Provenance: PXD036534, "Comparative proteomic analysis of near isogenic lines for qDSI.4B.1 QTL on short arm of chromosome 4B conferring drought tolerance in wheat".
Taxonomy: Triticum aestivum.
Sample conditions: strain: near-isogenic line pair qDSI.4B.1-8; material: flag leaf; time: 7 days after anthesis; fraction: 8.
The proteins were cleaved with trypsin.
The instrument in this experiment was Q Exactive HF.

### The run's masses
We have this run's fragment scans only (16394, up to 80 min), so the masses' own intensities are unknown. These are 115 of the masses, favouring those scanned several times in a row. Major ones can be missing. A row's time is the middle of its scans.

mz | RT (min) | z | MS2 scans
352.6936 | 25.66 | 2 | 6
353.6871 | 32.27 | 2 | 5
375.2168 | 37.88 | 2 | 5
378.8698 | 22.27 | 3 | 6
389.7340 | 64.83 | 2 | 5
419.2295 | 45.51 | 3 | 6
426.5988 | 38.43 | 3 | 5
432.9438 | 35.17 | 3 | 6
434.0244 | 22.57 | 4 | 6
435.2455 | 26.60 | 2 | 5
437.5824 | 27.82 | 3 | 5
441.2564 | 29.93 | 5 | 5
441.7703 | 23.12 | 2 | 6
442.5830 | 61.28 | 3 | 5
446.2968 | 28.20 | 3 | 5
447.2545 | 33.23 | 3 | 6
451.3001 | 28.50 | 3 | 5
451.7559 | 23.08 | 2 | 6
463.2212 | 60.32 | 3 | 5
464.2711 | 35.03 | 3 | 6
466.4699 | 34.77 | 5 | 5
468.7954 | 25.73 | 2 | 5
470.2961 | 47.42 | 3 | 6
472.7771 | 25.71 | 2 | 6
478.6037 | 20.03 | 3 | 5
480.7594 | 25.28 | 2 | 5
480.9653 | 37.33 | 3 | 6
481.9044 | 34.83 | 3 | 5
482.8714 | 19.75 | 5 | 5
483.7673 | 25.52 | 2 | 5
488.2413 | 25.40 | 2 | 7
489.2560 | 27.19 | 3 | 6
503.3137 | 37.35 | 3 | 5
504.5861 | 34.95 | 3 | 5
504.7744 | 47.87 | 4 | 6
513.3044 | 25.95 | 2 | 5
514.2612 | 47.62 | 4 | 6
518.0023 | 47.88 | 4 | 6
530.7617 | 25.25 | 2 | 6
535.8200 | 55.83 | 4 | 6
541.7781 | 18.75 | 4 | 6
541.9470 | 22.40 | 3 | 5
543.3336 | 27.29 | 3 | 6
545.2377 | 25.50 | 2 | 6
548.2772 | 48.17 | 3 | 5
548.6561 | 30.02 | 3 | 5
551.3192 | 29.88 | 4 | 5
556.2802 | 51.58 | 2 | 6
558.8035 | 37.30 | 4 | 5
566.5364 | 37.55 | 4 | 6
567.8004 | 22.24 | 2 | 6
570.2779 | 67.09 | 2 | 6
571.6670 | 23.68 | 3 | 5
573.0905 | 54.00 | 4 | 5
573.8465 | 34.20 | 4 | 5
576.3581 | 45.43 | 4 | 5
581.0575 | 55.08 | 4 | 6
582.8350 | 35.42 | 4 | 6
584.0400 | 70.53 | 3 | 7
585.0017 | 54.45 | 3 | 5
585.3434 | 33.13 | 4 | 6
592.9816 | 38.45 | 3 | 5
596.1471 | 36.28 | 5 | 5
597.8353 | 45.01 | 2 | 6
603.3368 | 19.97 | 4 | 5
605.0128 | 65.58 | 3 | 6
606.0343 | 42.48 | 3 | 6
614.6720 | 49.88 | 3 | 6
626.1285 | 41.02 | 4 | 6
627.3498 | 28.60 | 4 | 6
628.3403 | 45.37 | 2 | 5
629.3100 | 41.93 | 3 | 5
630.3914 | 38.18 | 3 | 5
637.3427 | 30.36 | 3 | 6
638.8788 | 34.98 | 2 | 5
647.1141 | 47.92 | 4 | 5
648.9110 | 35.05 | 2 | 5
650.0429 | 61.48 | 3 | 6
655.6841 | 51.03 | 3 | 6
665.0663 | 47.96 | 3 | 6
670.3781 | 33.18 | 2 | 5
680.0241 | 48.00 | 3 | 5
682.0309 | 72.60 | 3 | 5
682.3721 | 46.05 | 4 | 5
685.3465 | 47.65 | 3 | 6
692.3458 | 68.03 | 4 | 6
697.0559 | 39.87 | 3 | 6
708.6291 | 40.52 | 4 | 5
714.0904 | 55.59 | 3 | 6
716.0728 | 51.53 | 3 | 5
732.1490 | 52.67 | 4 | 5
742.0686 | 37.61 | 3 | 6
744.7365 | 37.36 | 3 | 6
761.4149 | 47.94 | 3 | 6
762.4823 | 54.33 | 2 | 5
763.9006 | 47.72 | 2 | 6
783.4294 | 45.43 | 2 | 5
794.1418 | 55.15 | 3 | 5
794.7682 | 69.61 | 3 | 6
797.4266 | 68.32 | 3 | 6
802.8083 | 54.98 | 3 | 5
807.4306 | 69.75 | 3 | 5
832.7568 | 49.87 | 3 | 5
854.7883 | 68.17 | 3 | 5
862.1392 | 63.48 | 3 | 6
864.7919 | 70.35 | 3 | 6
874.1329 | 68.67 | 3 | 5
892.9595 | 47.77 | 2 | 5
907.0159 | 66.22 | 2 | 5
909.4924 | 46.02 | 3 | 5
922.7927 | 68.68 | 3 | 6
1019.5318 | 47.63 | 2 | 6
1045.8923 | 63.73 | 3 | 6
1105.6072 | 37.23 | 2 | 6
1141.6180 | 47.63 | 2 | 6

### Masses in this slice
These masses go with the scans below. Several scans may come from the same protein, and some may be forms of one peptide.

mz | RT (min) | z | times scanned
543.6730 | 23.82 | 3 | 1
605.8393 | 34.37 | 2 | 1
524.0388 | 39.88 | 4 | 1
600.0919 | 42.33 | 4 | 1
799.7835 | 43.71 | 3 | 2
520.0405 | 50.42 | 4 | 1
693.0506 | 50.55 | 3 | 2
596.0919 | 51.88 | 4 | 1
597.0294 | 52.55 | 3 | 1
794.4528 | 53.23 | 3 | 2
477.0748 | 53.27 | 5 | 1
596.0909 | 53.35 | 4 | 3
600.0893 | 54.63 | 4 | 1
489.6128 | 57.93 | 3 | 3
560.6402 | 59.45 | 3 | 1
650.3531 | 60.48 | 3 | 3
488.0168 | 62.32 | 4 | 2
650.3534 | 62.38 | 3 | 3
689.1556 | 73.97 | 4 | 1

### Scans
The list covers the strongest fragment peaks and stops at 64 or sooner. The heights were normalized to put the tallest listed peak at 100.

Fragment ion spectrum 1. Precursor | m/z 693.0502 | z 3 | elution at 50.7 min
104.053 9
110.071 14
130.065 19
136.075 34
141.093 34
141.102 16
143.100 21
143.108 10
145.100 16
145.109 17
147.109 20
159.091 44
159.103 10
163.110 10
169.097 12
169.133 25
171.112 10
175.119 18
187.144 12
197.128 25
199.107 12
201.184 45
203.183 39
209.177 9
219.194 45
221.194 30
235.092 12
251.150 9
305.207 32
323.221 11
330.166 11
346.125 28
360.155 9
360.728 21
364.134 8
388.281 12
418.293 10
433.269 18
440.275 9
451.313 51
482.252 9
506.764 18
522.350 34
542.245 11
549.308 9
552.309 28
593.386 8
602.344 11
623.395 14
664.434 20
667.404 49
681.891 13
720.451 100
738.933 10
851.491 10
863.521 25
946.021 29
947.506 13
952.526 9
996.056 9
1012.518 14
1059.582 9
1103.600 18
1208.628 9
Ranking:
1) K(itraq8)YAPVC(mmts)ITMPTAK(itraq8) (confidence 0.95)
Assignments:
| m/z | ion |
|---|---|
| 720.451 | y4 |
| 451.313 | y1 |
| 667.404 | b3 |
| 522.350 | y2 |
| 136.075 | Imm-Y |
| 346.125 | int. PVC(mmts) |
| 863.521 | b5 |
| 360.728 | y4++ |
| 506.764 | b6++ |
| 623.395 | y3 |
| 1012.518 | b6 |
| 851.491 | y5 |
| 1208.628 | b8-H2O |
| 952.526 | y6 |
| 104.053 | Imm-M |
| 364.134 | int. C(mmts)IT |

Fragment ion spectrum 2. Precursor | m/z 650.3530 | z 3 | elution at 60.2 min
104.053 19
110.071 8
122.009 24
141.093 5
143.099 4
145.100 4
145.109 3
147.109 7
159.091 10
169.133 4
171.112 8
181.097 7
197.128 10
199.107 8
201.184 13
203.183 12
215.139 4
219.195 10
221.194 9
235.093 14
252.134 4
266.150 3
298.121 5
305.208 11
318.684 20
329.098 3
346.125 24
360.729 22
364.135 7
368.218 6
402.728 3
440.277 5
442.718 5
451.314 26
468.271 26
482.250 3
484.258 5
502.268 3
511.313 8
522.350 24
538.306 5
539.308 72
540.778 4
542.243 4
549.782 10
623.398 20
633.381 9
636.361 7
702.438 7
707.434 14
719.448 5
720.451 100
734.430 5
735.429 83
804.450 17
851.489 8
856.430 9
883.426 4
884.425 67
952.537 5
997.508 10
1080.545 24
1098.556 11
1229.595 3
Relative to scan 1, this peptide measures about 128.09 Da lighter. The peaks in common include that scan's y1, y2, y3, y4, y4++, y5 and y6. Moved by the same mass: scan 1's b3 to 539.308 (b2 here), b5 to 735.429 (b4 here), b6 to 884.425 (b5 here).
Ranking:
1) (itraq8)-YAPVC(mmts)ITMPTAK(itraq8) (confidence 0.99)
Assignments:
| m/z | ion |
|---|---|
| 720.451 | y4 |
| 735.429 | b4 |
| 539.308 | b2 |
| 884.425 | b5 |
| 451.314 | y1 |
| 468.271 | b1 |
| 1080.545 | b7-H2O |
| 346.125 | int. PVC(mmts) |
| 522.350 | y2 |
| 360.729 | y4++ |
| 623.398 | y3 |
| 104.053 | Imm-M |
| 707.434 | a4 |
| 305.208 | tag ion |
| 1098.556 | b7 |
| 997.508 | b6 |
| 197.128 | int. PV |
| 856.430 | a5 |
| 511.313 | a2 |
| 851.489 | y5 |
| 171.112 | int. PT-CO |
| 199.107 | int. PT |
| 702.438 | y4-H2O |
| 636.361 | b3 |
| 181.097 | int. PT-H2O |
| 364.135 | int. C(mmts)IT |
| 440.277 | a1 |
| 952.537 | y6 |
| 169.133 | int. PV-CO |
| 215.139 | int. IT |
| 1229.595 | b8 |

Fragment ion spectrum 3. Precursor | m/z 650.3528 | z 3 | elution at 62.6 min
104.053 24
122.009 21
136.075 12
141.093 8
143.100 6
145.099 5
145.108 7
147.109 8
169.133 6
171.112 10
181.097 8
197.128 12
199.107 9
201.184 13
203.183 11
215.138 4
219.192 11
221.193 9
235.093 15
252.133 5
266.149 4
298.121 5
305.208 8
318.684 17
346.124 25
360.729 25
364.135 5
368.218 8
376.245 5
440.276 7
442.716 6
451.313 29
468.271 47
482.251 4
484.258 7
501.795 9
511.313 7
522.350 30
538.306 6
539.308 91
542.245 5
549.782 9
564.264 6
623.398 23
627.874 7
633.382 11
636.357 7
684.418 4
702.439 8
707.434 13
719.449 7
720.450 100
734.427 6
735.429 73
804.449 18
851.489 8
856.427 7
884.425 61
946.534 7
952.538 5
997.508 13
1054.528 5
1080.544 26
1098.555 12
Same precursor as scan 2, but 2 min later. Recurring here: that scan's b7, y1, y2, y3, y4, y4++, y5 and y6.
Ranking:
1) (itraq8)-YAPVC(mmts)ITMPTAK(itraq8) (confidence 0.99)
Assignments:
| m/z | ion |
|---|---|
| 720.450 | y4 |
| 539.308 | b2 |
| 735.429 | b4 |
| 884.425 | b5 |
| 468.271 | b1 |
| 522.350 | y2 |
| 451.313 | y1 |
| 1080.544 | b7-H2O |
| 346.124 | int. PVC(mmts) |
| 360.729 | y4++ |
| 104.053 | Imm-M |
| 623.398 | y3 |
| 997.508 | b6 |
| 707.434 | a4 |
| 136.075 | Imm-Y |
| 197.128 | int. PV |
| 1098.555 | b7 |
| 171.112 | int. PT-CO |
| 199.107 | int. PT |
| 305.208 | tag ion |
| 851.489 | y5 |
| 702.439 | y4-H2O |
| 181.097 | int. PT-H2O |
| 511.313 | a2 |
| 440.276 | a1 |
| 856.427 | a5 |
| 636.357 | b3 |
| 169.133 | int. PV-CO |
| 952.538 | y6 |
| 364.135 | int. C(mmts)IT |
| 215.138 | int. IT |

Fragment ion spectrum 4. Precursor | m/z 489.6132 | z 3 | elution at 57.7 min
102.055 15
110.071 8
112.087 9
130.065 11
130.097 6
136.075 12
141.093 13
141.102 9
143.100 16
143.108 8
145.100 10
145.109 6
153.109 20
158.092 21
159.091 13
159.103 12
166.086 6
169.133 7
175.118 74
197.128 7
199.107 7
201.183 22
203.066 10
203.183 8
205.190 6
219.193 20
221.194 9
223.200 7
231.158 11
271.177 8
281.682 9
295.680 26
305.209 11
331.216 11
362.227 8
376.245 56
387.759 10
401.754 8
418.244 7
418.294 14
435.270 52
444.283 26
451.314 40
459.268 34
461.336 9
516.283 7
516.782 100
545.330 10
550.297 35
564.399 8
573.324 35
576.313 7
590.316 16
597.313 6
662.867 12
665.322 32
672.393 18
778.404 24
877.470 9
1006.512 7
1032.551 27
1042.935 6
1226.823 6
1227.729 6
Ranking:
1) (itraq8)-REVLDDFLR (confidence 0.99)
Assignments:
| m/z | ion |
|---|---|
| 516.782 | b6++ |
| 175.118 | y1 |
| 435.270 | y3 |
| 573.324 | b2-NH3 |
| 550.297 | y4 |
| 459.268 | b5++ |
| 665.322 | y5 |
| 1032.551 | b6 |
| 295.680 | b2++ |
| 778.404 | y6 |
| 158.092 | y1-NH3 |
| 672.393 | b3-NH3 |
| 590.316 | b7++ |
| 102.055 | Imm-E |
| 305.209 | tag ion |
| 231.158 | b1++ |
| 112.087 | Imm-R-NH3 |
| 877.470 | y7 |
| 271.177 | y2-NH3 |
| 401.754 | b4++ |
| 1006.512 | y8 |
| 418.244 | y3-NH3 |

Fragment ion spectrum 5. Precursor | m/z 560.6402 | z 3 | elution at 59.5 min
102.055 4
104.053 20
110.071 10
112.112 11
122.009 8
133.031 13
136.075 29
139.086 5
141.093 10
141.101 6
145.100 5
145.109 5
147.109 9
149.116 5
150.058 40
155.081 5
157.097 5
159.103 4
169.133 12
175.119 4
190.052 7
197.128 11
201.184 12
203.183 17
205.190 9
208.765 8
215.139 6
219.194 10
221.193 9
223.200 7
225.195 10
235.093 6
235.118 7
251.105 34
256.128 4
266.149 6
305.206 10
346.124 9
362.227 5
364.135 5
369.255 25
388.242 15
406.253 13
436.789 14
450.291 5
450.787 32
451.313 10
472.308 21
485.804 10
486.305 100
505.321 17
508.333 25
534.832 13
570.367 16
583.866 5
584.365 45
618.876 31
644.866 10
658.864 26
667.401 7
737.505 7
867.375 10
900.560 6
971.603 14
Ranking:
1) (itraq8)-K(itraq8)YAPVC(mmts)ITM (confidence 0.99)
Assignments:
| m/z | ion |
|---|---|
| 486.305 | b3++ |
| 584.365 | b5++ |
| 150.058 | y1 |
| 251.105 | y2 |
| 450.787 | b2++ |
| 136.075 | Imm-Y |
| 658.864 | b6++ |
| 369.255 | b1++ |
| 104.053 | Imm-M |
| 971.603 | b3 |
| 534.832 | b4++ |
| 169.133 | int. PV-CO |
| 197.128 | int. PV |
| 346.124 | int. PVC(mmts) |
| 737.505 | b1 |
| 900.560 | b2 |
| 215.139 | int. IT |
| 364.135 | int. C(mmts)IT |

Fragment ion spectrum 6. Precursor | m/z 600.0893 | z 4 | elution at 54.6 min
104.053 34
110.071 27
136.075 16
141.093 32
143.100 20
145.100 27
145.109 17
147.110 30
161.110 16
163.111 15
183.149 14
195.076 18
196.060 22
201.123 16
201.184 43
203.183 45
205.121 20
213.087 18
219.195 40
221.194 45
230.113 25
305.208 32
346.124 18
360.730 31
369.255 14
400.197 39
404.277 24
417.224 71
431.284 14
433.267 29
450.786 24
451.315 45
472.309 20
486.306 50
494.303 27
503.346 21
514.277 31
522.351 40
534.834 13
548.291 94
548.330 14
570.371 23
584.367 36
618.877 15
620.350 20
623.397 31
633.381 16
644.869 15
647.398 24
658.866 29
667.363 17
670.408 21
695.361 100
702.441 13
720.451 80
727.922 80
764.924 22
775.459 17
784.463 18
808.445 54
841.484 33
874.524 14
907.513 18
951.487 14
Against scan 1, this peptide measures about 320.20 Da heavier. Recurring here: that scan's y1, y2, y3, y4 and y4++.
Ranking:
1) (itraq8)-K(itraq8)YAPVC(mmts)ITM(ox)PTAK(itraq8) (confidence 0.99)
Assignments:
| m/z | ion |
|---|---|
| 720.451 | y4 |
| 486.306 | b3++ |
| 451.315 | y1 |
| 522.351 | y2 |
| 584.367 | b5++ |
| 104.053 | Imm-M |
| 305.208 | tag ion |
| 360.730 | y4++ |
| 623.397 | y3 |
| 658.866 | b6++ |
| 450.786 | b2++ |
| 346.124 | int. PVC(mmts) |
| 136.075 | Imm-Y |
| 369.255 | b1++ |
| 702.441 | y4-H2O |
| 534.834 | b4++ |

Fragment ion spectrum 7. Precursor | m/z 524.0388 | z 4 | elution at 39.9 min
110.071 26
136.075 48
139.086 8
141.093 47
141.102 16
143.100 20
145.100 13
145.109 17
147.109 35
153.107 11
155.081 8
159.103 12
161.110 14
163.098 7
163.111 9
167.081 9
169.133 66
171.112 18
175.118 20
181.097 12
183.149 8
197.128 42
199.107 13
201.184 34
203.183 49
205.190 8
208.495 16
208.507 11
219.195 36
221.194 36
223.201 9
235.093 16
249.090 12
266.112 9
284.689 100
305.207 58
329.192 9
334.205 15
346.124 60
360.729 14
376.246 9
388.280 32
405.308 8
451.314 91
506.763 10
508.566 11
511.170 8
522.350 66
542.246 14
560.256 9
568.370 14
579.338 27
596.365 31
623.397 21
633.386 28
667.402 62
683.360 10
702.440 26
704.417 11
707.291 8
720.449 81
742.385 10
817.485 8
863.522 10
Compared with scan 6, the neutral mass is about 304.20 Da lighter. Recurring here: scan 6's y1, y2, y3, y4 and y4++. Moved by the same mass, divided by the ion's charge: that scan's b3++ to 334.205, b6++ to 506.763.
Ranking:
1) K(itraq8)YAPVC(mmts)ITM(ox)PTAK(itraq8) (confidence 0.65)
2) (itraq8)-KYAPVC(mmts)ITM(ox)PTAK(itraq8) (confidence 0.30)
Assignments (top candidate):
| m/z | ion |
|---|---|
| 451.314 | y1 |
| 720.449 | y4 |
| 522.350 | y2 |
| 667.402 | b3 |
| 346.124 | int. PVC(mmts) |
| 136.075 | Imm-Y |
| 596.365 | b2 |
| 579.338 | b2-NH3 |
| 702.440 | y4-H2O |
| 623.397 | y3 |
| 334.205 | b3++ |
| 568.370 | a2 |
| 360.729 | y4++ |
| 863.522 | b5 |
| 506.763 | b6++ |
| 560.256 | int. PVC(mmts)IT |
| 405.308 | a1 |
| 707.291 | int. PVC(mmts)ITM(ox) |
| 511.170 | int. C(mmts)ITM(ox) |

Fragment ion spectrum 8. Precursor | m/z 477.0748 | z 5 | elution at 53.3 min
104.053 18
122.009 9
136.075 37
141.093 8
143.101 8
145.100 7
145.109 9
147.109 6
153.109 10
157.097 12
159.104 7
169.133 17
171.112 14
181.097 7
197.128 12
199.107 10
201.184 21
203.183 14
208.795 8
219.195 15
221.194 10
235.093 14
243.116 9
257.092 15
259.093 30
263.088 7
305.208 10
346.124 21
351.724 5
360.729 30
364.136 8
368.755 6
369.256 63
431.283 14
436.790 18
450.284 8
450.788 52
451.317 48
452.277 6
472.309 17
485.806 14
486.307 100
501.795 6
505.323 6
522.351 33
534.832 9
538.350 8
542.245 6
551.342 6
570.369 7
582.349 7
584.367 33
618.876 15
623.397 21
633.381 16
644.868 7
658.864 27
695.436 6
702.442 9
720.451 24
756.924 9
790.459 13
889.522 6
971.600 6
Compared with scan 1, the neutral mass is about 304.21 Da heavier. Recurring here: that scan's y1, y2, y3, y4 and y4++. Moved by the same mass, divided by the ion's charge: that scan's b3 to 971.600, b6++ to 658.864.
Ranking:
1) (itraq8)-K(itraq8)YAPVC(mmts)ITMPTAK(itraq8) (confidence 0.99)
Assignments:
| m/z | ion |
|---|---|
| 486.307 | b3++ |
| 369.256 | b1++ |
| 450.788 | b2++ |
| 451.317 | y1 |
| 136.075 | Imm-Y |
| 584.367 | b5++ |
| 522.351 | y2 |
| 360.729 | y4++ |
| 658.864 | b6++ |
| 720.451 | y4 |
| 346.124 | int. PVC(mmts) |
| 623.397 | y3 |
| 104.053 | Imm-M |
| 169.133 | int. PV-CO |
| 171.112 | int. PT-CO |
| 235.093 | int. C(mmts)I-CO |
| 197.128 | int. PV |
| 199.107 | int. PT |
| 305.208 | tag ion |
| 534.832 | b4++ |
| 756.924 | b8-H2O++ |
| 702.442 | y4-H2O |
| 364.136 | int. C(mmts)IT |
| 181.097 | int. PT-H2O |
| 263.088 | int. C(mmts)I |
| 971.600 | b3 |
| 505.323 | y2-NH3 |
| 351.724 | y4-H2O++ |

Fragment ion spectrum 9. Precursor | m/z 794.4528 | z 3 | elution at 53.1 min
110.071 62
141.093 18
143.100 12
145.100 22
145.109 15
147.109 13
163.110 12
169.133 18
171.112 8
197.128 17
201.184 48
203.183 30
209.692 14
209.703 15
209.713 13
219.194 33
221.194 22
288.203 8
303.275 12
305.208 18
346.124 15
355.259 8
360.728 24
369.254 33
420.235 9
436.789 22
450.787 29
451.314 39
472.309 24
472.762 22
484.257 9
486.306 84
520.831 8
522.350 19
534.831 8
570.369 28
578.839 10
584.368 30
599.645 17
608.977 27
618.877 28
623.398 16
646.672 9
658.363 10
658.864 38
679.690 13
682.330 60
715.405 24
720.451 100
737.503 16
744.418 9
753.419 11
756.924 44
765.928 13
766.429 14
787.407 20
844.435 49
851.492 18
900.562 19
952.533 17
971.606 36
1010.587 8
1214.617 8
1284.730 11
The same neutral mass as scan 8, in a different charge state and at about the same time. Shared peaks include that scan's b4++, b5++, b6++, y1, y2, y3, y4 and y4++.
Ranking:
1) (itraq8)-K(itraq8)YAPVC(mmts)ITMPTAK(itraq8) (confidence 0.99)
Assignments:
| m/z | ion |
|---|---|
| 720.451 | y4 |
| 486.306 | b3++ |
| 756.924 | b8-H2O++ |
| 451.314 | y1 |
| 658.864 | b6++ |
| 971.606 | b3 |
| 369.254 | b1++ |
| 584.368 | b5++ |
| 450.787 | b2++ |
| 715.405 | b7++ |
| 360.728 | y4++ |
| 900.562 | b2 |
| 522.350 | y2 |
| 305.208 | tag ion |
| 169.133 | int. PV-CO |
| 851.492 | y5 |
| 197.128 | int. PV |
| 952.533 | y6 |
| 737.503 | b1 |
| 623.398 | y3 |
| 346.124 | int. PVC(mmts) |
| 766.429 | b8++ isotope |
| 765.928 | b8++ |
| 1214.617 | y8 |
| 534.831 | b4++ |

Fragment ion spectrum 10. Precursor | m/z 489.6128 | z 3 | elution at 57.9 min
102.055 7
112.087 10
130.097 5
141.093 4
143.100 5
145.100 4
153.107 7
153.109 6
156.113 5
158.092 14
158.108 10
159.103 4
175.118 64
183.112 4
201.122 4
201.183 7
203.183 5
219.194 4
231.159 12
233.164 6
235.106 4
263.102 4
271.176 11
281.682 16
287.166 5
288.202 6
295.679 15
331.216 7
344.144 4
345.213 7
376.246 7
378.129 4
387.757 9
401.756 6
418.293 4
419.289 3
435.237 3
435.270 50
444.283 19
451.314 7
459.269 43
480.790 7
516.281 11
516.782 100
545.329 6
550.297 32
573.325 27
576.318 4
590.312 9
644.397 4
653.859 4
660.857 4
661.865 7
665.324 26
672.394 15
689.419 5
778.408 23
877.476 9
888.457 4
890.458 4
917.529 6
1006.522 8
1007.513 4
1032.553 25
Same precursor as scan 4 and at about the same time. The peaks in common include that scan's b7++, y1, y3, y4, y5, y6, y7 and y8.
Ranking:
1) (itraq8)-REVLDDFLR (confidence 0.99)
Assignments:
| m/z | ion |
|---|---|
| 516.782 | b6++ |
| 175.118 | y1 |
| 435.270 | y3 |
| 459.269 | b5++ |
| 550.297 | y4 |
| 573.325 | b2-NH3 |
| 665.324 | y5 |
| 1032.553 | b6 |
| 778.408 | y6 |
| 672.394 | b3-NH3 |
| 295.679 | b2++ |
| 158.092 | y1-NH3 |
| 231.159 | b1++ |
| 271.176 | y2-NH3 |
| 112.087 | Imm-R-NH3 |
| 877.476 | y7 |
| 590.312 | b7++ |
| 1006.522 | y8 |
| 345.213 | b3++ |
| 102.055 | Imm-E |
| 401.756 | b4++ |
| 288.202 | y2 |
| 917.529 | b5 |
| 287.166 | b2-NH3++ |
| 689.419 | b3 |
| 235.106 | int. DF-CO |
| 344.144 | int. LDD |
| 378.129 | int. DDF |
| 263.102 | int. DF |

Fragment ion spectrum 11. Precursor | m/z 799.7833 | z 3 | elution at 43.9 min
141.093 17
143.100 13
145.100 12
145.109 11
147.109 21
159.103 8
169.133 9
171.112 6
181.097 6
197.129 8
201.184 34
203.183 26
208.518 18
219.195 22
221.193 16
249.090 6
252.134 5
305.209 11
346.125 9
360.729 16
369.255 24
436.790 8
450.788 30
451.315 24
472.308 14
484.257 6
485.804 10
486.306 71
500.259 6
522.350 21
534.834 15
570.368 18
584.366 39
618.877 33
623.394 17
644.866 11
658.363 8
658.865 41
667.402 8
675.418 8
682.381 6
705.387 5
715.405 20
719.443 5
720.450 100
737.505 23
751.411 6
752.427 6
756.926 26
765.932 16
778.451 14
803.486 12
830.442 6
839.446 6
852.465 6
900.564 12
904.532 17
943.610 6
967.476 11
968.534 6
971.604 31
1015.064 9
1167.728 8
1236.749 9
The same neutral mass as scan 6, in a different charge state, but 11 min earlier. The peaks in common include that scan's b4++, b5++, b6++, y1, y2, y3, y4 and y4++.
Ranking:
1) (itraq8)-K(itraq8)YAPVC(mmts)ITM(ox)PTAK(itraq8) (confidence 0.99)
Assignments:
| m/z | ion |
|---|---|
| 720.450 | y4 |
| 486.306 | b3++ |
| 658.865 | b6++ |
| 584.366 | b5++ |
| 971.604 | b3 |
| 450.788 | b2++ |
| 756.926 | b8-H2O++ |
| 369.255 | b1++ |
| 451.315 | y1 |
| 737.505 | b1 |
| 522.350 | y2 |
| 715.405 | b7++ |
| 623.394 | y3 |
| 904.532 | y6-CH4SO |
| 360.729 | y4++ |
| 765.932 | b8++ |
| 534.834 | b4++ |
| 778.451 | precursor-CH4SO+++ |
| 900.564 | b2 |
| 803.486 | y5-CH4SO |
| 305.209 | tag ion |
| 169.133 | int. PV-CO |
| 346.125 | int. PVC(mmts) |
| 197.129 | int. PV |
| 1167.728 | b5 |
| 968.534 | y6 |
| 249.090 | int. TM(ox) |
| 943.610 | a3 |
| 830.442 | b9-H2O++ |
| 839.446 | b9++ |

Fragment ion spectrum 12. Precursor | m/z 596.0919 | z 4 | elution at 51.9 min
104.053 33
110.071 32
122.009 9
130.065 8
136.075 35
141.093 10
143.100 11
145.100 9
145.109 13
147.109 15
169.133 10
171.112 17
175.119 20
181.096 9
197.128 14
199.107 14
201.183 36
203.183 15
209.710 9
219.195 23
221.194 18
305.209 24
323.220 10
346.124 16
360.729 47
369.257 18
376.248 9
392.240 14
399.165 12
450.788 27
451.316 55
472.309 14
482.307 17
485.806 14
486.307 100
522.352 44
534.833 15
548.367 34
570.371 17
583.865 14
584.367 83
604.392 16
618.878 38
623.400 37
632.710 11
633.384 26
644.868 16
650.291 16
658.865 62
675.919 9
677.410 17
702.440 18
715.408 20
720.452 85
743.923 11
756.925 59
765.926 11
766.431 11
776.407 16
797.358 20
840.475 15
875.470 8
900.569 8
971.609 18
The same neutral mass as scan 8, at another charge. Recurring here: scan 8's b4++, b5++, b6++, y1, y2, y3, y4 and y4++.
Ranking:
1) (itraq8)-K(itraq8)YAPVC(mmts)ITMPTAK(itraq8) (confidence 0.99)
Assignments:
| m/z | ion |
|---|---|
| 486.307 | b3++ |
| 720.452 | y4 |
| 584.367 | b5++ |
| 658.865 | b6++ |
| 756.925 | b8-H2O++ |
| 451.316 | y1 |
| 360.729 | y4++ |
| 522.352 | y2 |
| 623.400 | y3 |
| 136.075 | Imm-Y |
| 104.053 | Imm-M |
| 450.788 | b2++ |
| 305.209 | tag ion |
| 715.408 | b7++ |
| 702.440 | y4-H2O |
| 971.609 | b3 |
| 369.257 | b1++ |
| 171.112 | int. PT-CO |
| 346.124 | int. PVC(mmts) |
| 534.833 | b4++ |
| 197.128 | int. PV |
| 199.107 | int. PT |
| 766.431 | b8++ isotope |
| 765.926 | b8++ |
| 169.133 | int. PV-CO |
| 181.096 | int. PT-H2O |
| 900.569 | b2 |

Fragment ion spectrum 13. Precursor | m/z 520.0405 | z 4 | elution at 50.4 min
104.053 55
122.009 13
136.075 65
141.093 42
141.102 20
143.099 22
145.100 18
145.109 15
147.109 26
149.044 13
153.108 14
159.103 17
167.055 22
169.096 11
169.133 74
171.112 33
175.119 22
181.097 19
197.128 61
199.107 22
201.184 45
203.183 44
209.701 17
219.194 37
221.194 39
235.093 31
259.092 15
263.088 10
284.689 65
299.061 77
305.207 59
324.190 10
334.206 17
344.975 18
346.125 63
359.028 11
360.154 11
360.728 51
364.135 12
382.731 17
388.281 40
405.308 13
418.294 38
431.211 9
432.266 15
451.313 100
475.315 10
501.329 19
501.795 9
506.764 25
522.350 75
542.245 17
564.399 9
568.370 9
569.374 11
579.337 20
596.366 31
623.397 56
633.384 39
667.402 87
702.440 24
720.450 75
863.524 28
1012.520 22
Same neutral mass as scan 1, in a different charge state and at about the same time. The peaks in common include scan 1's b5, b6, b6++, y1, y2, y3, y4 and y4++.
Ranking:
1) K(itraq8)YAPVC(mmts)ITMPTAK(itraq8) (confidence 0.65)
2) (itraq8)-KYAPVC(mmts)ITMPTAK(itraq8) (confidence 0.30)
Assignments (top candidate):
| m/z | ion |
|---|---|
| 451.313 | y1 |
| 667.402 | b3 |
| 720.450 | y4 |
| 522.350 | y2 |
| 136.075 | Imm-Y |
| 346.125 | int. PVC(mmts) |
| 623.397 | y3 |
| 104.053 | Imm-M |
| 360.728 | y4++ |
| 596.366 | b2 |
| 863.524 | b5 |
| 506.764 | b6++ |
| 702.440 | y4-H2O |
| 1012.520 | b6 |
| 579.337 | b2-NH3 |
| 334.206 | b3++ |
| 382.731 | b4++ |
| 432.266 | b5++ |
| 405.308 | a1 |
| 364.135 | int. C(mmts)IT |
| 568.370 | a2 |

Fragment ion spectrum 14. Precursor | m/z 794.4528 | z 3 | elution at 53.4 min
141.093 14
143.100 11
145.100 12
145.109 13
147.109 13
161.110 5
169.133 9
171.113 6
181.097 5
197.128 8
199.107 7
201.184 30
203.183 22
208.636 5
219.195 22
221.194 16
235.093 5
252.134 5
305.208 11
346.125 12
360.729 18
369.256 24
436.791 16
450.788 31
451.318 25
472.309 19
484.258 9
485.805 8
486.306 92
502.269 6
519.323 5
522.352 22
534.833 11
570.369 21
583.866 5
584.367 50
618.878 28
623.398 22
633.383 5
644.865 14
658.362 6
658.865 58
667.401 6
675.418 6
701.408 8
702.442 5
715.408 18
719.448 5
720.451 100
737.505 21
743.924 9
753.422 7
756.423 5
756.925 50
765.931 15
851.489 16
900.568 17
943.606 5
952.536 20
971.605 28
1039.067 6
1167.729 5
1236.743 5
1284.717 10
Same precursor as scan 9 and at about the same time. The peaks in common include scan 9's b8++, y1, y2, y3, y4, y4++, y5 and y6.
Ranking:
1) (itraq8)-K(itraq8)YAPVC(mmts)ITMPTAK(itraq8) (confidence 0.99)
Assignments:
| m/z | ion |
|---|---|
| 720.451 | y4 |
| 486.306 | b3++ |
| 658.865 | b6++ |
| 756.925 | b8-H2O++ |
| 584.367 | b5++ |
| 450.788 | b2++ |
| 971.605 | b3 |
| 451.318 | y1 |
| 369.256 | b1++ |
| 623.398 | y3 |
| 522.352 | y2 |
| 737.505 | b1 |
| 952.536 | y6 |
| 360.729 | y4++ |
| 715.408 | b7++ |
| 900.568 | b2 |
| 851.489 | y5 |
| 765.931 | b8++ |
| 346.125 | int. PVC(mmts) |
| 534.833 | b4++ |
| 305.208 | tag ion |
| 169.133 | int. PV-CO |
| 197.128 | int. PV |
| 199.107 | int. PT |
| 171.113 | int. PT-CO |
| 1167.729 | b5 |
| 181.097 | int. PT-H2O |
| 702.442 | y4-H2O |
| 943.606 | a3 |

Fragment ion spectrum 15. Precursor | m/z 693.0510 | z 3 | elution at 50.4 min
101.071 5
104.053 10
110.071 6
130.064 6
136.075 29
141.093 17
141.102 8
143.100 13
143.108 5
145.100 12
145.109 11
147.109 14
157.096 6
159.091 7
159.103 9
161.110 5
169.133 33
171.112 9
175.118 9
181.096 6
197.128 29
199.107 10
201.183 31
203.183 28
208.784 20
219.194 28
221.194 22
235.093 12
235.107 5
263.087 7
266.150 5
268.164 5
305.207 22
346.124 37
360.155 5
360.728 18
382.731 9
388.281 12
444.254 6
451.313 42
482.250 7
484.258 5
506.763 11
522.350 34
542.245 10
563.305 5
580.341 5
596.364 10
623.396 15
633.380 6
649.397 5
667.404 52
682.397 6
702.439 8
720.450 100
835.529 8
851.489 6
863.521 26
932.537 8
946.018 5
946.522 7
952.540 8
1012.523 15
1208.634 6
The same precursor as scan 1 and at about the same time. Shared peaks include scan 1's b6++, y1, y2, y3, y4, y4++, y5 and y6.
Ranking:
1) K(itraq8)YAPVC(mmts)ITMPTAK(itraq8) (confidence 0.95)
Assignments:
| m/z | ion |
|---|---|
| 720.450 | y4 |
| 667.404 | b3 |
| 451.313 | y1 |
| 346.124 | int. PVC(mmts) |
| 522.350 | y2 |
| 169.133 | int. PV-CO |
| 136.075 | Imm-Y |
| 197.128 | int. PV |
| 863.521 | b5 |
| 360.728 | y4++ |
| 623.396 | y3 |
| 1012.523 | b6 |
| 235.093 | int. C(mmts)I-CO |
| 506.763 | b6++ |
| 199.107 | int. PT |
| 104.053 | Imm-M |
| 596.364 | b2 |
| 171.112 | int. PT-CO |
| 382.731 | b4++ |
| 835.529 | a5 |
| 702.439 | y4-H2O |
| 952.540 | y6 |
| 263.087 | int. C(mmts)I |
| 851.489 | y5 |
| 1208.634 | b8-H2O |
| 181.096 | int. PT-H2O |
| 563.305 | b7++ |
| 649.397 | b3-H2O |
| 268.164 | int. APV |
| 235.107 | int. YA |

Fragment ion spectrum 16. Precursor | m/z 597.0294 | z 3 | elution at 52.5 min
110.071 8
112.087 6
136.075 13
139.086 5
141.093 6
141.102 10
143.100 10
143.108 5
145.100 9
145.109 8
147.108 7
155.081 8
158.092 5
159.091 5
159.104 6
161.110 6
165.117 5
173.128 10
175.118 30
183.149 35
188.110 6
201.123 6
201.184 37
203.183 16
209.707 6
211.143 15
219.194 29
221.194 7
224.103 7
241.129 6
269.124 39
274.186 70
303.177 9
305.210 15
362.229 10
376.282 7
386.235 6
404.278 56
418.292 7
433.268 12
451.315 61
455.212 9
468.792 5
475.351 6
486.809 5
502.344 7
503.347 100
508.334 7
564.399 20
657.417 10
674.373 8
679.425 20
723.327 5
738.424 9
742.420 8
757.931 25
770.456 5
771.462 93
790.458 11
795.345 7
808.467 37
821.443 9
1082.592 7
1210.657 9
Ranking:
1) (itraq8)-VVPGNPIEDIK(itraq8) (confidence 0.99)
Assignments:
| m/z | ion |
|---|---|
| 503.347 | b2 |
| 771.462 | b5 |
| 274.186 | y2-NH3++ |
| 451.315 | y1 |
| 404.278 | b1 |
| 269.124 | int. PGN |
| 808.467 | y4 |
| 183.149 | int. PI-CO |
| 564.399 | y2 |
| 679.425 | y3 |
| 305.210 | tag ion |
| 211.143 | int. PI |
| 790.458 | y4-H2O |
| 657.417 | b4 |
| 455.212 | int. PIED |
| 155.081 | int. PG |
| 376.282 | a1 |
| 475.351 | a2 |

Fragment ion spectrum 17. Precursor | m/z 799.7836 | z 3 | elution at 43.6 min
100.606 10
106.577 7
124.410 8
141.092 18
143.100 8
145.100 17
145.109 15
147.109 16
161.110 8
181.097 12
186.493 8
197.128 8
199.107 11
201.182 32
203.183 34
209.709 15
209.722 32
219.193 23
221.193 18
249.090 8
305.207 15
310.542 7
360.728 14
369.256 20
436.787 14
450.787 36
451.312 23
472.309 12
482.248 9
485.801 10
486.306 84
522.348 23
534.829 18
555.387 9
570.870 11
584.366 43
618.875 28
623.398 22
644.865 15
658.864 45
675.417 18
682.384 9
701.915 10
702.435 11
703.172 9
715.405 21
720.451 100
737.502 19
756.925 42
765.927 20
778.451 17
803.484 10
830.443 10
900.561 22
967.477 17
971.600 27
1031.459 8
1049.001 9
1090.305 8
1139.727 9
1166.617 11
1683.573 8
The same neutral mass as scan 6, at another charge, but 11 min earlier. Shared peaks include that scan's b4++, b5++, b6++, y1, y2, y3, y4 and y4++.
Ranking:
1) (itraq8)-K(itraq8)YAPVC(mmts)ITM(ox)PTAK(itraq8) (confidence 0.99)
Assignments:
| m/z | ion |
|---|---|
| 720.451 | y4 |
| 486.306 | b3++ |
| 658.864 | b6++ |
| 584.366 | b5++ |
| 756.925 | b8-H2O++ |
| 450.787 | b2++ |
| 971.600 | b3 |
| 451.312 | y1 |
| 522.348 | y2 |
| 900.561 | b2 |
| 623.398 | y3 |
| 715.405 | b7++ |
| 369.256 | b1++ |
| 765.927 | b8++ |
| 737.502 | b1 |
| 534.829 | b4++ |
| 778.451 | precursor-CH4SO+++ |
| 305.207 | tag ion |
| 360.728 | y4++ |
| 181.097 | int. PT-H2O |
| 702.435 | y4-H2O |
| 1166.617 | y8-CH4SO |
| 199.107 | int. PT |
| 803.484 | y5-CH4SO |
| 830.443 | b9-H2O++ |
| 197.128 | int. PV |
| 249.090 | int. TM(ox) |

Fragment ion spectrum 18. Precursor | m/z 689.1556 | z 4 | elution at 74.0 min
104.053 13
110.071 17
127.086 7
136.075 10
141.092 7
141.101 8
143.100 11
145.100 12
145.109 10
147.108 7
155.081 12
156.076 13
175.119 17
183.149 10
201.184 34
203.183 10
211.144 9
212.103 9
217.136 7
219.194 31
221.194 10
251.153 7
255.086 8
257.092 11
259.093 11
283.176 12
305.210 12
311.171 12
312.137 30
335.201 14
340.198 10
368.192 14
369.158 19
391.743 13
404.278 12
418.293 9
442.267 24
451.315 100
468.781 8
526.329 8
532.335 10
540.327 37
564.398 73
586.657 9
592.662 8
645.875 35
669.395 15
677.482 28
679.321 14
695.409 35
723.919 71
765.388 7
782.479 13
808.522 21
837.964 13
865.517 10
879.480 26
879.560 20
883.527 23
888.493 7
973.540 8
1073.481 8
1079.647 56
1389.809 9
Ranking:
1) (itraq8)-VAGHLTPVPGGVGPMTVAMLLK(itraq8) (confidence 0.99)
Assignments:
| m/z | ion |
|---|---|
| 451.315 | y1 |
| 564.398 | y2 |
| 723.919 | b13++ |
| 1079.647 | b8 |
| 540.327 | b8++ |
| 645.875 | b11++ |
| 695.409 | b12++ |
| 677.482 | y3 |
| 879.480 | b16-H2O++ |
| 442.267 | b6++ |
| 883.527 | b6 |
| 808.522 | y4 |
| 879.560 | y5 |
| 110.071 | Imm-H |
| 669.395 | b4 |
| 368.192 | int. PGGVG |
| 335.201 | b4++ |
| 104.053 | Imm-M |
| 391.743 | b5++ |
| 837.964 | b15++ |
| 782.479 | b5 |
| 404.278 | b1 |
| 311.171 | int. VPGG |
| 305.210 | tag ion |
| 155.081 | int. PG |
| 532.335 | b3 |
| 865.517 | b6-H2O |
| 212.103 | int. PGG |
| 1389.809 | b12 |
| 973.540 | b18++ |
| 127.086 | int. PG-CO |
| 888.493 | b16++ |

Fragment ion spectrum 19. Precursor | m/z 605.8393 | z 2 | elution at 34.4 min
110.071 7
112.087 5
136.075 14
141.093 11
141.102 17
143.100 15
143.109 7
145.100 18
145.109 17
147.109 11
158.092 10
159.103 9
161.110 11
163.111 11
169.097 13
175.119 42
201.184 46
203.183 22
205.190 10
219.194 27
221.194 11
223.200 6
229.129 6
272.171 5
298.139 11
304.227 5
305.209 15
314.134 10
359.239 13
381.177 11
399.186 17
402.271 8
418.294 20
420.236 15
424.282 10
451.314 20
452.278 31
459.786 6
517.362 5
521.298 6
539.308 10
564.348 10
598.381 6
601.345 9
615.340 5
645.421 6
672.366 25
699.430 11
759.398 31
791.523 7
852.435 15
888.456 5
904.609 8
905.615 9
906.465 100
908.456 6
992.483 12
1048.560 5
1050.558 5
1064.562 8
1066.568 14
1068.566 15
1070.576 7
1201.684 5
Ranking:
1) (itraq8)-FSPSEIAR (confidence 0.95)
Assignments:
| m/z | ion |
|---|---|
| 175.119 | y1 |
| 452.278 | b1 |
| 759.398 | y7 |
| 672.366 | y6 |
| 852.435 | b5 |
| 305.209 | tag ion |
| 359.239 | y3 |
| 314.134 | int. PSE |
| 158.092 | y1-NH3 |
| 539.308 | b2 |
| 424.282 | a1 |
| 229.129 | y2-NH3 |
| 521.298 | b2-H2O |
| 112.087 | Imm-R-NH3 |

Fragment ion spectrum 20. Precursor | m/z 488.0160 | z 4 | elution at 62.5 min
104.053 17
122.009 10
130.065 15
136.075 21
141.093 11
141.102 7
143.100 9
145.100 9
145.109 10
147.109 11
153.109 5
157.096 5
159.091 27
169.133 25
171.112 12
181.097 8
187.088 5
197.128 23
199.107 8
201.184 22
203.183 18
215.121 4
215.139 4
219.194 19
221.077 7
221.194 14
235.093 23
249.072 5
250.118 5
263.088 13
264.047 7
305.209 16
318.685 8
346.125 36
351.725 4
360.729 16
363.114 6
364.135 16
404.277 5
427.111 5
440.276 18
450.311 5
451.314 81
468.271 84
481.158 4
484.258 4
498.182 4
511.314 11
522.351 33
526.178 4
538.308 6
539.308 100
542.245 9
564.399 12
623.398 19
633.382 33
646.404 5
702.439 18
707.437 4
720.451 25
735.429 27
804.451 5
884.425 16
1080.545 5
Same neutral mass as scan 3, at another charge and at about the same time. Shared peaks include that scan's b2, b4, b5, y1, y2, y3, y4 and y4++.
Ranking:
1) (itraq8)-YAPVC(mmts)ITMPTAK(itraq8) (confidence 0.99)
Assignments:
| m/z | ion |
|---|---|
| 539.308 | b2 |
| 468.271 | b1 |
| 451.314 | y1 |
| 346.125 | int. PVC(mmts) |
| 522.351 | y2 |
| 735.429 | b4 |
| 169.133 | int. PV-CO |
| 720.451 | y4 |
| 235.093 | int. C(mmts)I-CO |
| 197.128 | int. PV |
| 136.075 | Imm-Y |
| 623.398 | y3 |
| 702.439 | y4-H2O |
| 440.276 | a1 |
| 104.053 | Imm-M |
| 360.729 | y4++ |
| 305.209 | tag ion |
| 884.425 | b5 |
| 364.135 | int. C(mmts)IT |
| 263.088 | int. C(mmts)I |
| 171.112 | int. PT-CO |
| 511.314 | a2 |
| 181.097 | int. PT-H2O |
| 199.107 | int. PT |
| 221.077 | int. VC(mmts)-CO |
| 249.072 | int. VC(mmts) |
| 1080.545 | b7-H2O |
| 351.725 | y4-H2O++ |
| 215.139 | int. IT |
| 707.437 | a4 |

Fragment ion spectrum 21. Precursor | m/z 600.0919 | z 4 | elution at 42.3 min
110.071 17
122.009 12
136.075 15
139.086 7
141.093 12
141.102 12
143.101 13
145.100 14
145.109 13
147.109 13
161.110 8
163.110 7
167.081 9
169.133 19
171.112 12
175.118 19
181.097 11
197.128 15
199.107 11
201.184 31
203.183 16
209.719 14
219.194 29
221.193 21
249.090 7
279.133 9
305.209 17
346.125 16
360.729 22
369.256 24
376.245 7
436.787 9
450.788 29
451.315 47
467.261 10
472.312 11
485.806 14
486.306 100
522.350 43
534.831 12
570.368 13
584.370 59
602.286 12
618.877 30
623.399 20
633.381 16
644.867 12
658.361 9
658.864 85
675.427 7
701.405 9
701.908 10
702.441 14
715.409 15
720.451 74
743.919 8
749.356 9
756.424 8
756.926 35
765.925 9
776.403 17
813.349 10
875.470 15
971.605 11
Same neutral mass as scan 17, in a different charge state. Shared peaks include that scan's b6++, b7++, b8++, y1, y2, y3, y4 and y4++.
Ranking:
1) (itraq8)-K(itraq8)YAPVC(mmts)ITM(ox)PTAK(itraq8) (confidence 0.99)
Assignments:
| m/z | ion |
|---|---|
| 486.306 | b3++ |
| 658.864 | b6++ |
| 720.451 | y4 |
| 584.370 | b5++ |
| 451.315 | y1 |
| 522.350 | y2 |
| 756.926 | b8-H2O++ |
| 450.788 | b2++ |
| 369.256 | b1++ |
| 360.729 | y4++ |
| 623.399 | y3 |
| 169.133 | int. PV-CO |
| 305.209 | tag ion |
| 346.125 | int. PVC(mmts) |
| 715.409 | b7++ |
| 197.128 | int. PV |
| 136.075 | Imm-Y |
| 702.441 | y4-H2O |
| 534.831 | b4++ |
| 171.112 | int. PT-CO |
| 971.605 | b3 |
| 181.097 | int. PT-H2O |
| 199.107 | int. PT |
| 765.925 | b8++ |
| 249.090 | int. TM(ox) |

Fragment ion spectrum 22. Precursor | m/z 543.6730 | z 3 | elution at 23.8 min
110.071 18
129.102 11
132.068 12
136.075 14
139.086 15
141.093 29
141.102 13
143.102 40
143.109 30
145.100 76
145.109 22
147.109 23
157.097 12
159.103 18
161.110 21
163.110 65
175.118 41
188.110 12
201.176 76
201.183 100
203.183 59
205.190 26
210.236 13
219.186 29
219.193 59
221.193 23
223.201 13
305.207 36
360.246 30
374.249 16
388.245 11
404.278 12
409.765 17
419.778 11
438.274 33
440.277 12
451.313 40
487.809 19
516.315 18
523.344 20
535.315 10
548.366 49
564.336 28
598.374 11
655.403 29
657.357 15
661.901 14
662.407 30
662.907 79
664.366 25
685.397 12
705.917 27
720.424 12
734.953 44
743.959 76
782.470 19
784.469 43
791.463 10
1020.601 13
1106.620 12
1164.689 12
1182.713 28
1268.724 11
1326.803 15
Ranking:
1) (itraq8)-TK(itraq8)EGGPK(itraq8) (confidence 0.70)
Assignments:
| m/z | ion |
|---|---|
| 548.366 | y2 |
| 451.313 | y1 |
| 305.207 | tag ion |
| 662.407 | y4 |
| 419.778 | b2++ |

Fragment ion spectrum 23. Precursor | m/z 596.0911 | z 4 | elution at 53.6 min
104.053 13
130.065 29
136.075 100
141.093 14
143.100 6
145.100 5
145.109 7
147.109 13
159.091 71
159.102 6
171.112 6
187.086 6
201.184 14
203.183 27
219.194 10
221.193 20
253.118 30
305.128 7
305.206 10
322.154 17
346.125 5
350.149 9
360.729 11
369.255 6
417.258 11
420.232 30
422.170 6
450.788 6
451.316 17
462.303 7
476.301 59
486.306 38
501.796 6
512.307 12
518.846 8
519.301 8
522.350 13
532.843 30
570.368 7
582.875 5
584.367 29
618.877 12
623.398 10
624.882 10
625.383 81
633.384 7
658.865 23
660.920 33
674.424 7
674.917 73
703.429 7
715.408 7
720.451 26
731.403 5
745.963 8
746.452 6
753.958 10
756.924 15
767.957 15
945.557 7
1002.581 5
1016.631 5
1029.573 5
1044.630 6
Same neutral mass as scan 9, at another charge. The peaks in common include that scan's b5++, b6++, b7++, y1, y2, y3, y4 and y4++.
Ranking:
1) (itraq8)-K(itraq8)YAPVC(mmts)ITMPTAK(itraq8) (confidence 0.99)
Assignments:
| m/z | ion |
|---|---|
| 136.075 | Imm-Y |
| 486.306 | b3++ |
| 584.367 | b5++ |
| 720.451 | y4 |
| 658.865 | b6++ |
| 451.316 | y1 |
| 756.924 | b8-H2O++ |
| 522.350 | y2 |
| 104.053 | Imm-M |
| 360.729 | y4++ |
| 623.398 | y3 |
| 703.429 | y4-NH3 |
| 715.408 | b7++ |
| 369.255 | b1++ |
| 450.788 | b2++ |
| 346.125 | int. PVC(mmts) |

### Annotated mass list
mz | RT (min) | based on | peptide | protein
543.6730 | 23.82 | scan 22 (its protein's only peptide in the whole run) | (itraq8)-TK(itraq8)EGGPK(itraq8) (uncertain) | GA-induced protein (B8PS17), if the peptide is right (rests on one peptide)
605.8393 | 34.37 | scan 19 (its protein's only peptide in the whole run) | (itraq8)-FSPSEIAR | SAWADEE domain-containing protein (A0A9R1HHN9) (rests on one peptide)
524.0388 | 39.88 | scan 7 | K(itraq8)YAPVC(mmts)ITM(ox)PTAK(itraq8) (site uncertain) | Photosystem II 5 kDa protein, chloroplastic (A0A9R1JHT0)
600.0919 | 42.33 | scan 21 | (itraq8)-K(itraq8)YAPVC(mmts)ITM(ox)PTAK(itraq8) | Photosystem II 5 kDa protein, chloroplastic (A0A9R1JHT0)
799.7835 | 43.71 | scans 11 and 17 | (itraq8)-K(itraq8)YAPVC(mmts)ITM(ox)PTAK(itraq8) | Photosystem II 5 kDa protein, chloroplastic (A0A9R1JHT0)
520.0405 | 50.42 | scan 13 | K(itraq8)YAPVC(mmts)ITMPTAK(itraq8) (site uncertain) | Photosystem II 5 kDa protein, chloroplastic (A0A9R1JHT0)
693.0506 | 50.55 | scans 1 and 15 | K(itraq8)YAPVC(mmts)ITMPTAK(itraq8) | Photosystem II 5 kDa protein, chloroplastic (A0A9R1JHT0)
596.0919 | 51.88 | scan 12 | (itraq8)-K(itraq8)YAPVC(mmts)ITMPTAK(itraq8) | Photosystem II 5 kDa protein, chloroplastic (A0A9R1JHT0)
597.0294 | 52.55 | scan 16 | (itraq8)-VVPGNPIEDIK(itraq8) | Geranylgeranyl diphosphate reductase, chloroplastic (A0A1D6ANS4)
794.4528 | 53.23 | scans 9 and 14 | (itraq8)-K(itraq8)YAPVC(mmts)ITMPTAK(itraq8) | Photosystem II 5 kDa protein, chloroplastic (A0A9R1JHT0)
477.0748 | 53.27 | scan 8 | (itraq8)-K(itraq8)YAPVC(mmts)ITMPTAK(itraq8) | Photosystem II 5 kDa protein, chloroplastic (A0A9R1JHT0)
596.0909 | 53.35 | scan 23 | (itraq8)-K(itraq8)YAPVC(mmts)ITMPTAK(itraq8) | Photosystem II 5 kDa protein, chloroplastic (A0A9R1JHT0)
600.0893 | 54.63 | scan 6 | (itraq8)-K(itraq8)YAPVC(mmts)ITM(ox)PTAK(itraq8) | Photosystem II 5 kDa protein, chloroplastic (A0A9R1JHT0)
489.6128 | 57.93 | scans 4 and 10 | (itraq8)-REVLDDFLR | Geranylgeranyl diphosphate reductase, chloroplastic (A0A1D6ANS4)
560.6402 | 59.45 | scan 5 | (itraq8)-K(itraq8)YAPVC(mmts)ITM | Photosystem II 5 kDa protein, chloroplastic (A0A9R1JHT0)
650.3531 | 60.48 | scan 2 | (itraq8)-YAPVC(mmts)ITMPTAK(itraq8) | Photosystem II 5 kDa protein, chloroplastic (A0A9R1JHT0)
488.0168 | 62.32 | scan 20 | (itraq8)-YAPVC(mmts)ITMPTAK(itraq8) | Photosystem II 5 kDa protein, chloroplastic (A0A9R1JHT0)
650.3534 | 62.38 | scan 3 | (itraq8)-YAPVC(mmts)ITMPTAK(itraq8) | Photosystem II 5 kDa protein, chloroplastic (A0A9R1JHT0)
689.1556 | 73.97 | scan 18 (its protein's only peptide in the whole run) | (itraq8)-VAGHLTPVPGGVGPMTVAMLLK(itraq8) | Methenyltetrahydrofolate cyclohydrolase (A0A9R1IV83) (rests on one peptide)

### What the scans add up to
- Scans 1, 2, 3, 5, 6, 7, 8, 9, 11, 12, 13, 14, 15, 17, 20, 21 and 23: 3 peptides of Photosystem II 5 kDa protein, chloroplastic (CFC21_031040, A0A9R1JHT0). These scans cover residues 90-102 of its 106 residues.
- Scans 4, 10 and 16: 2 peptides of Geranylgeranyl diphosphate reductase, chloroplastic (LOC123138239, A0A1D6ANS4). These scans cover residues 141-149 and 428-438 of its 462 residues.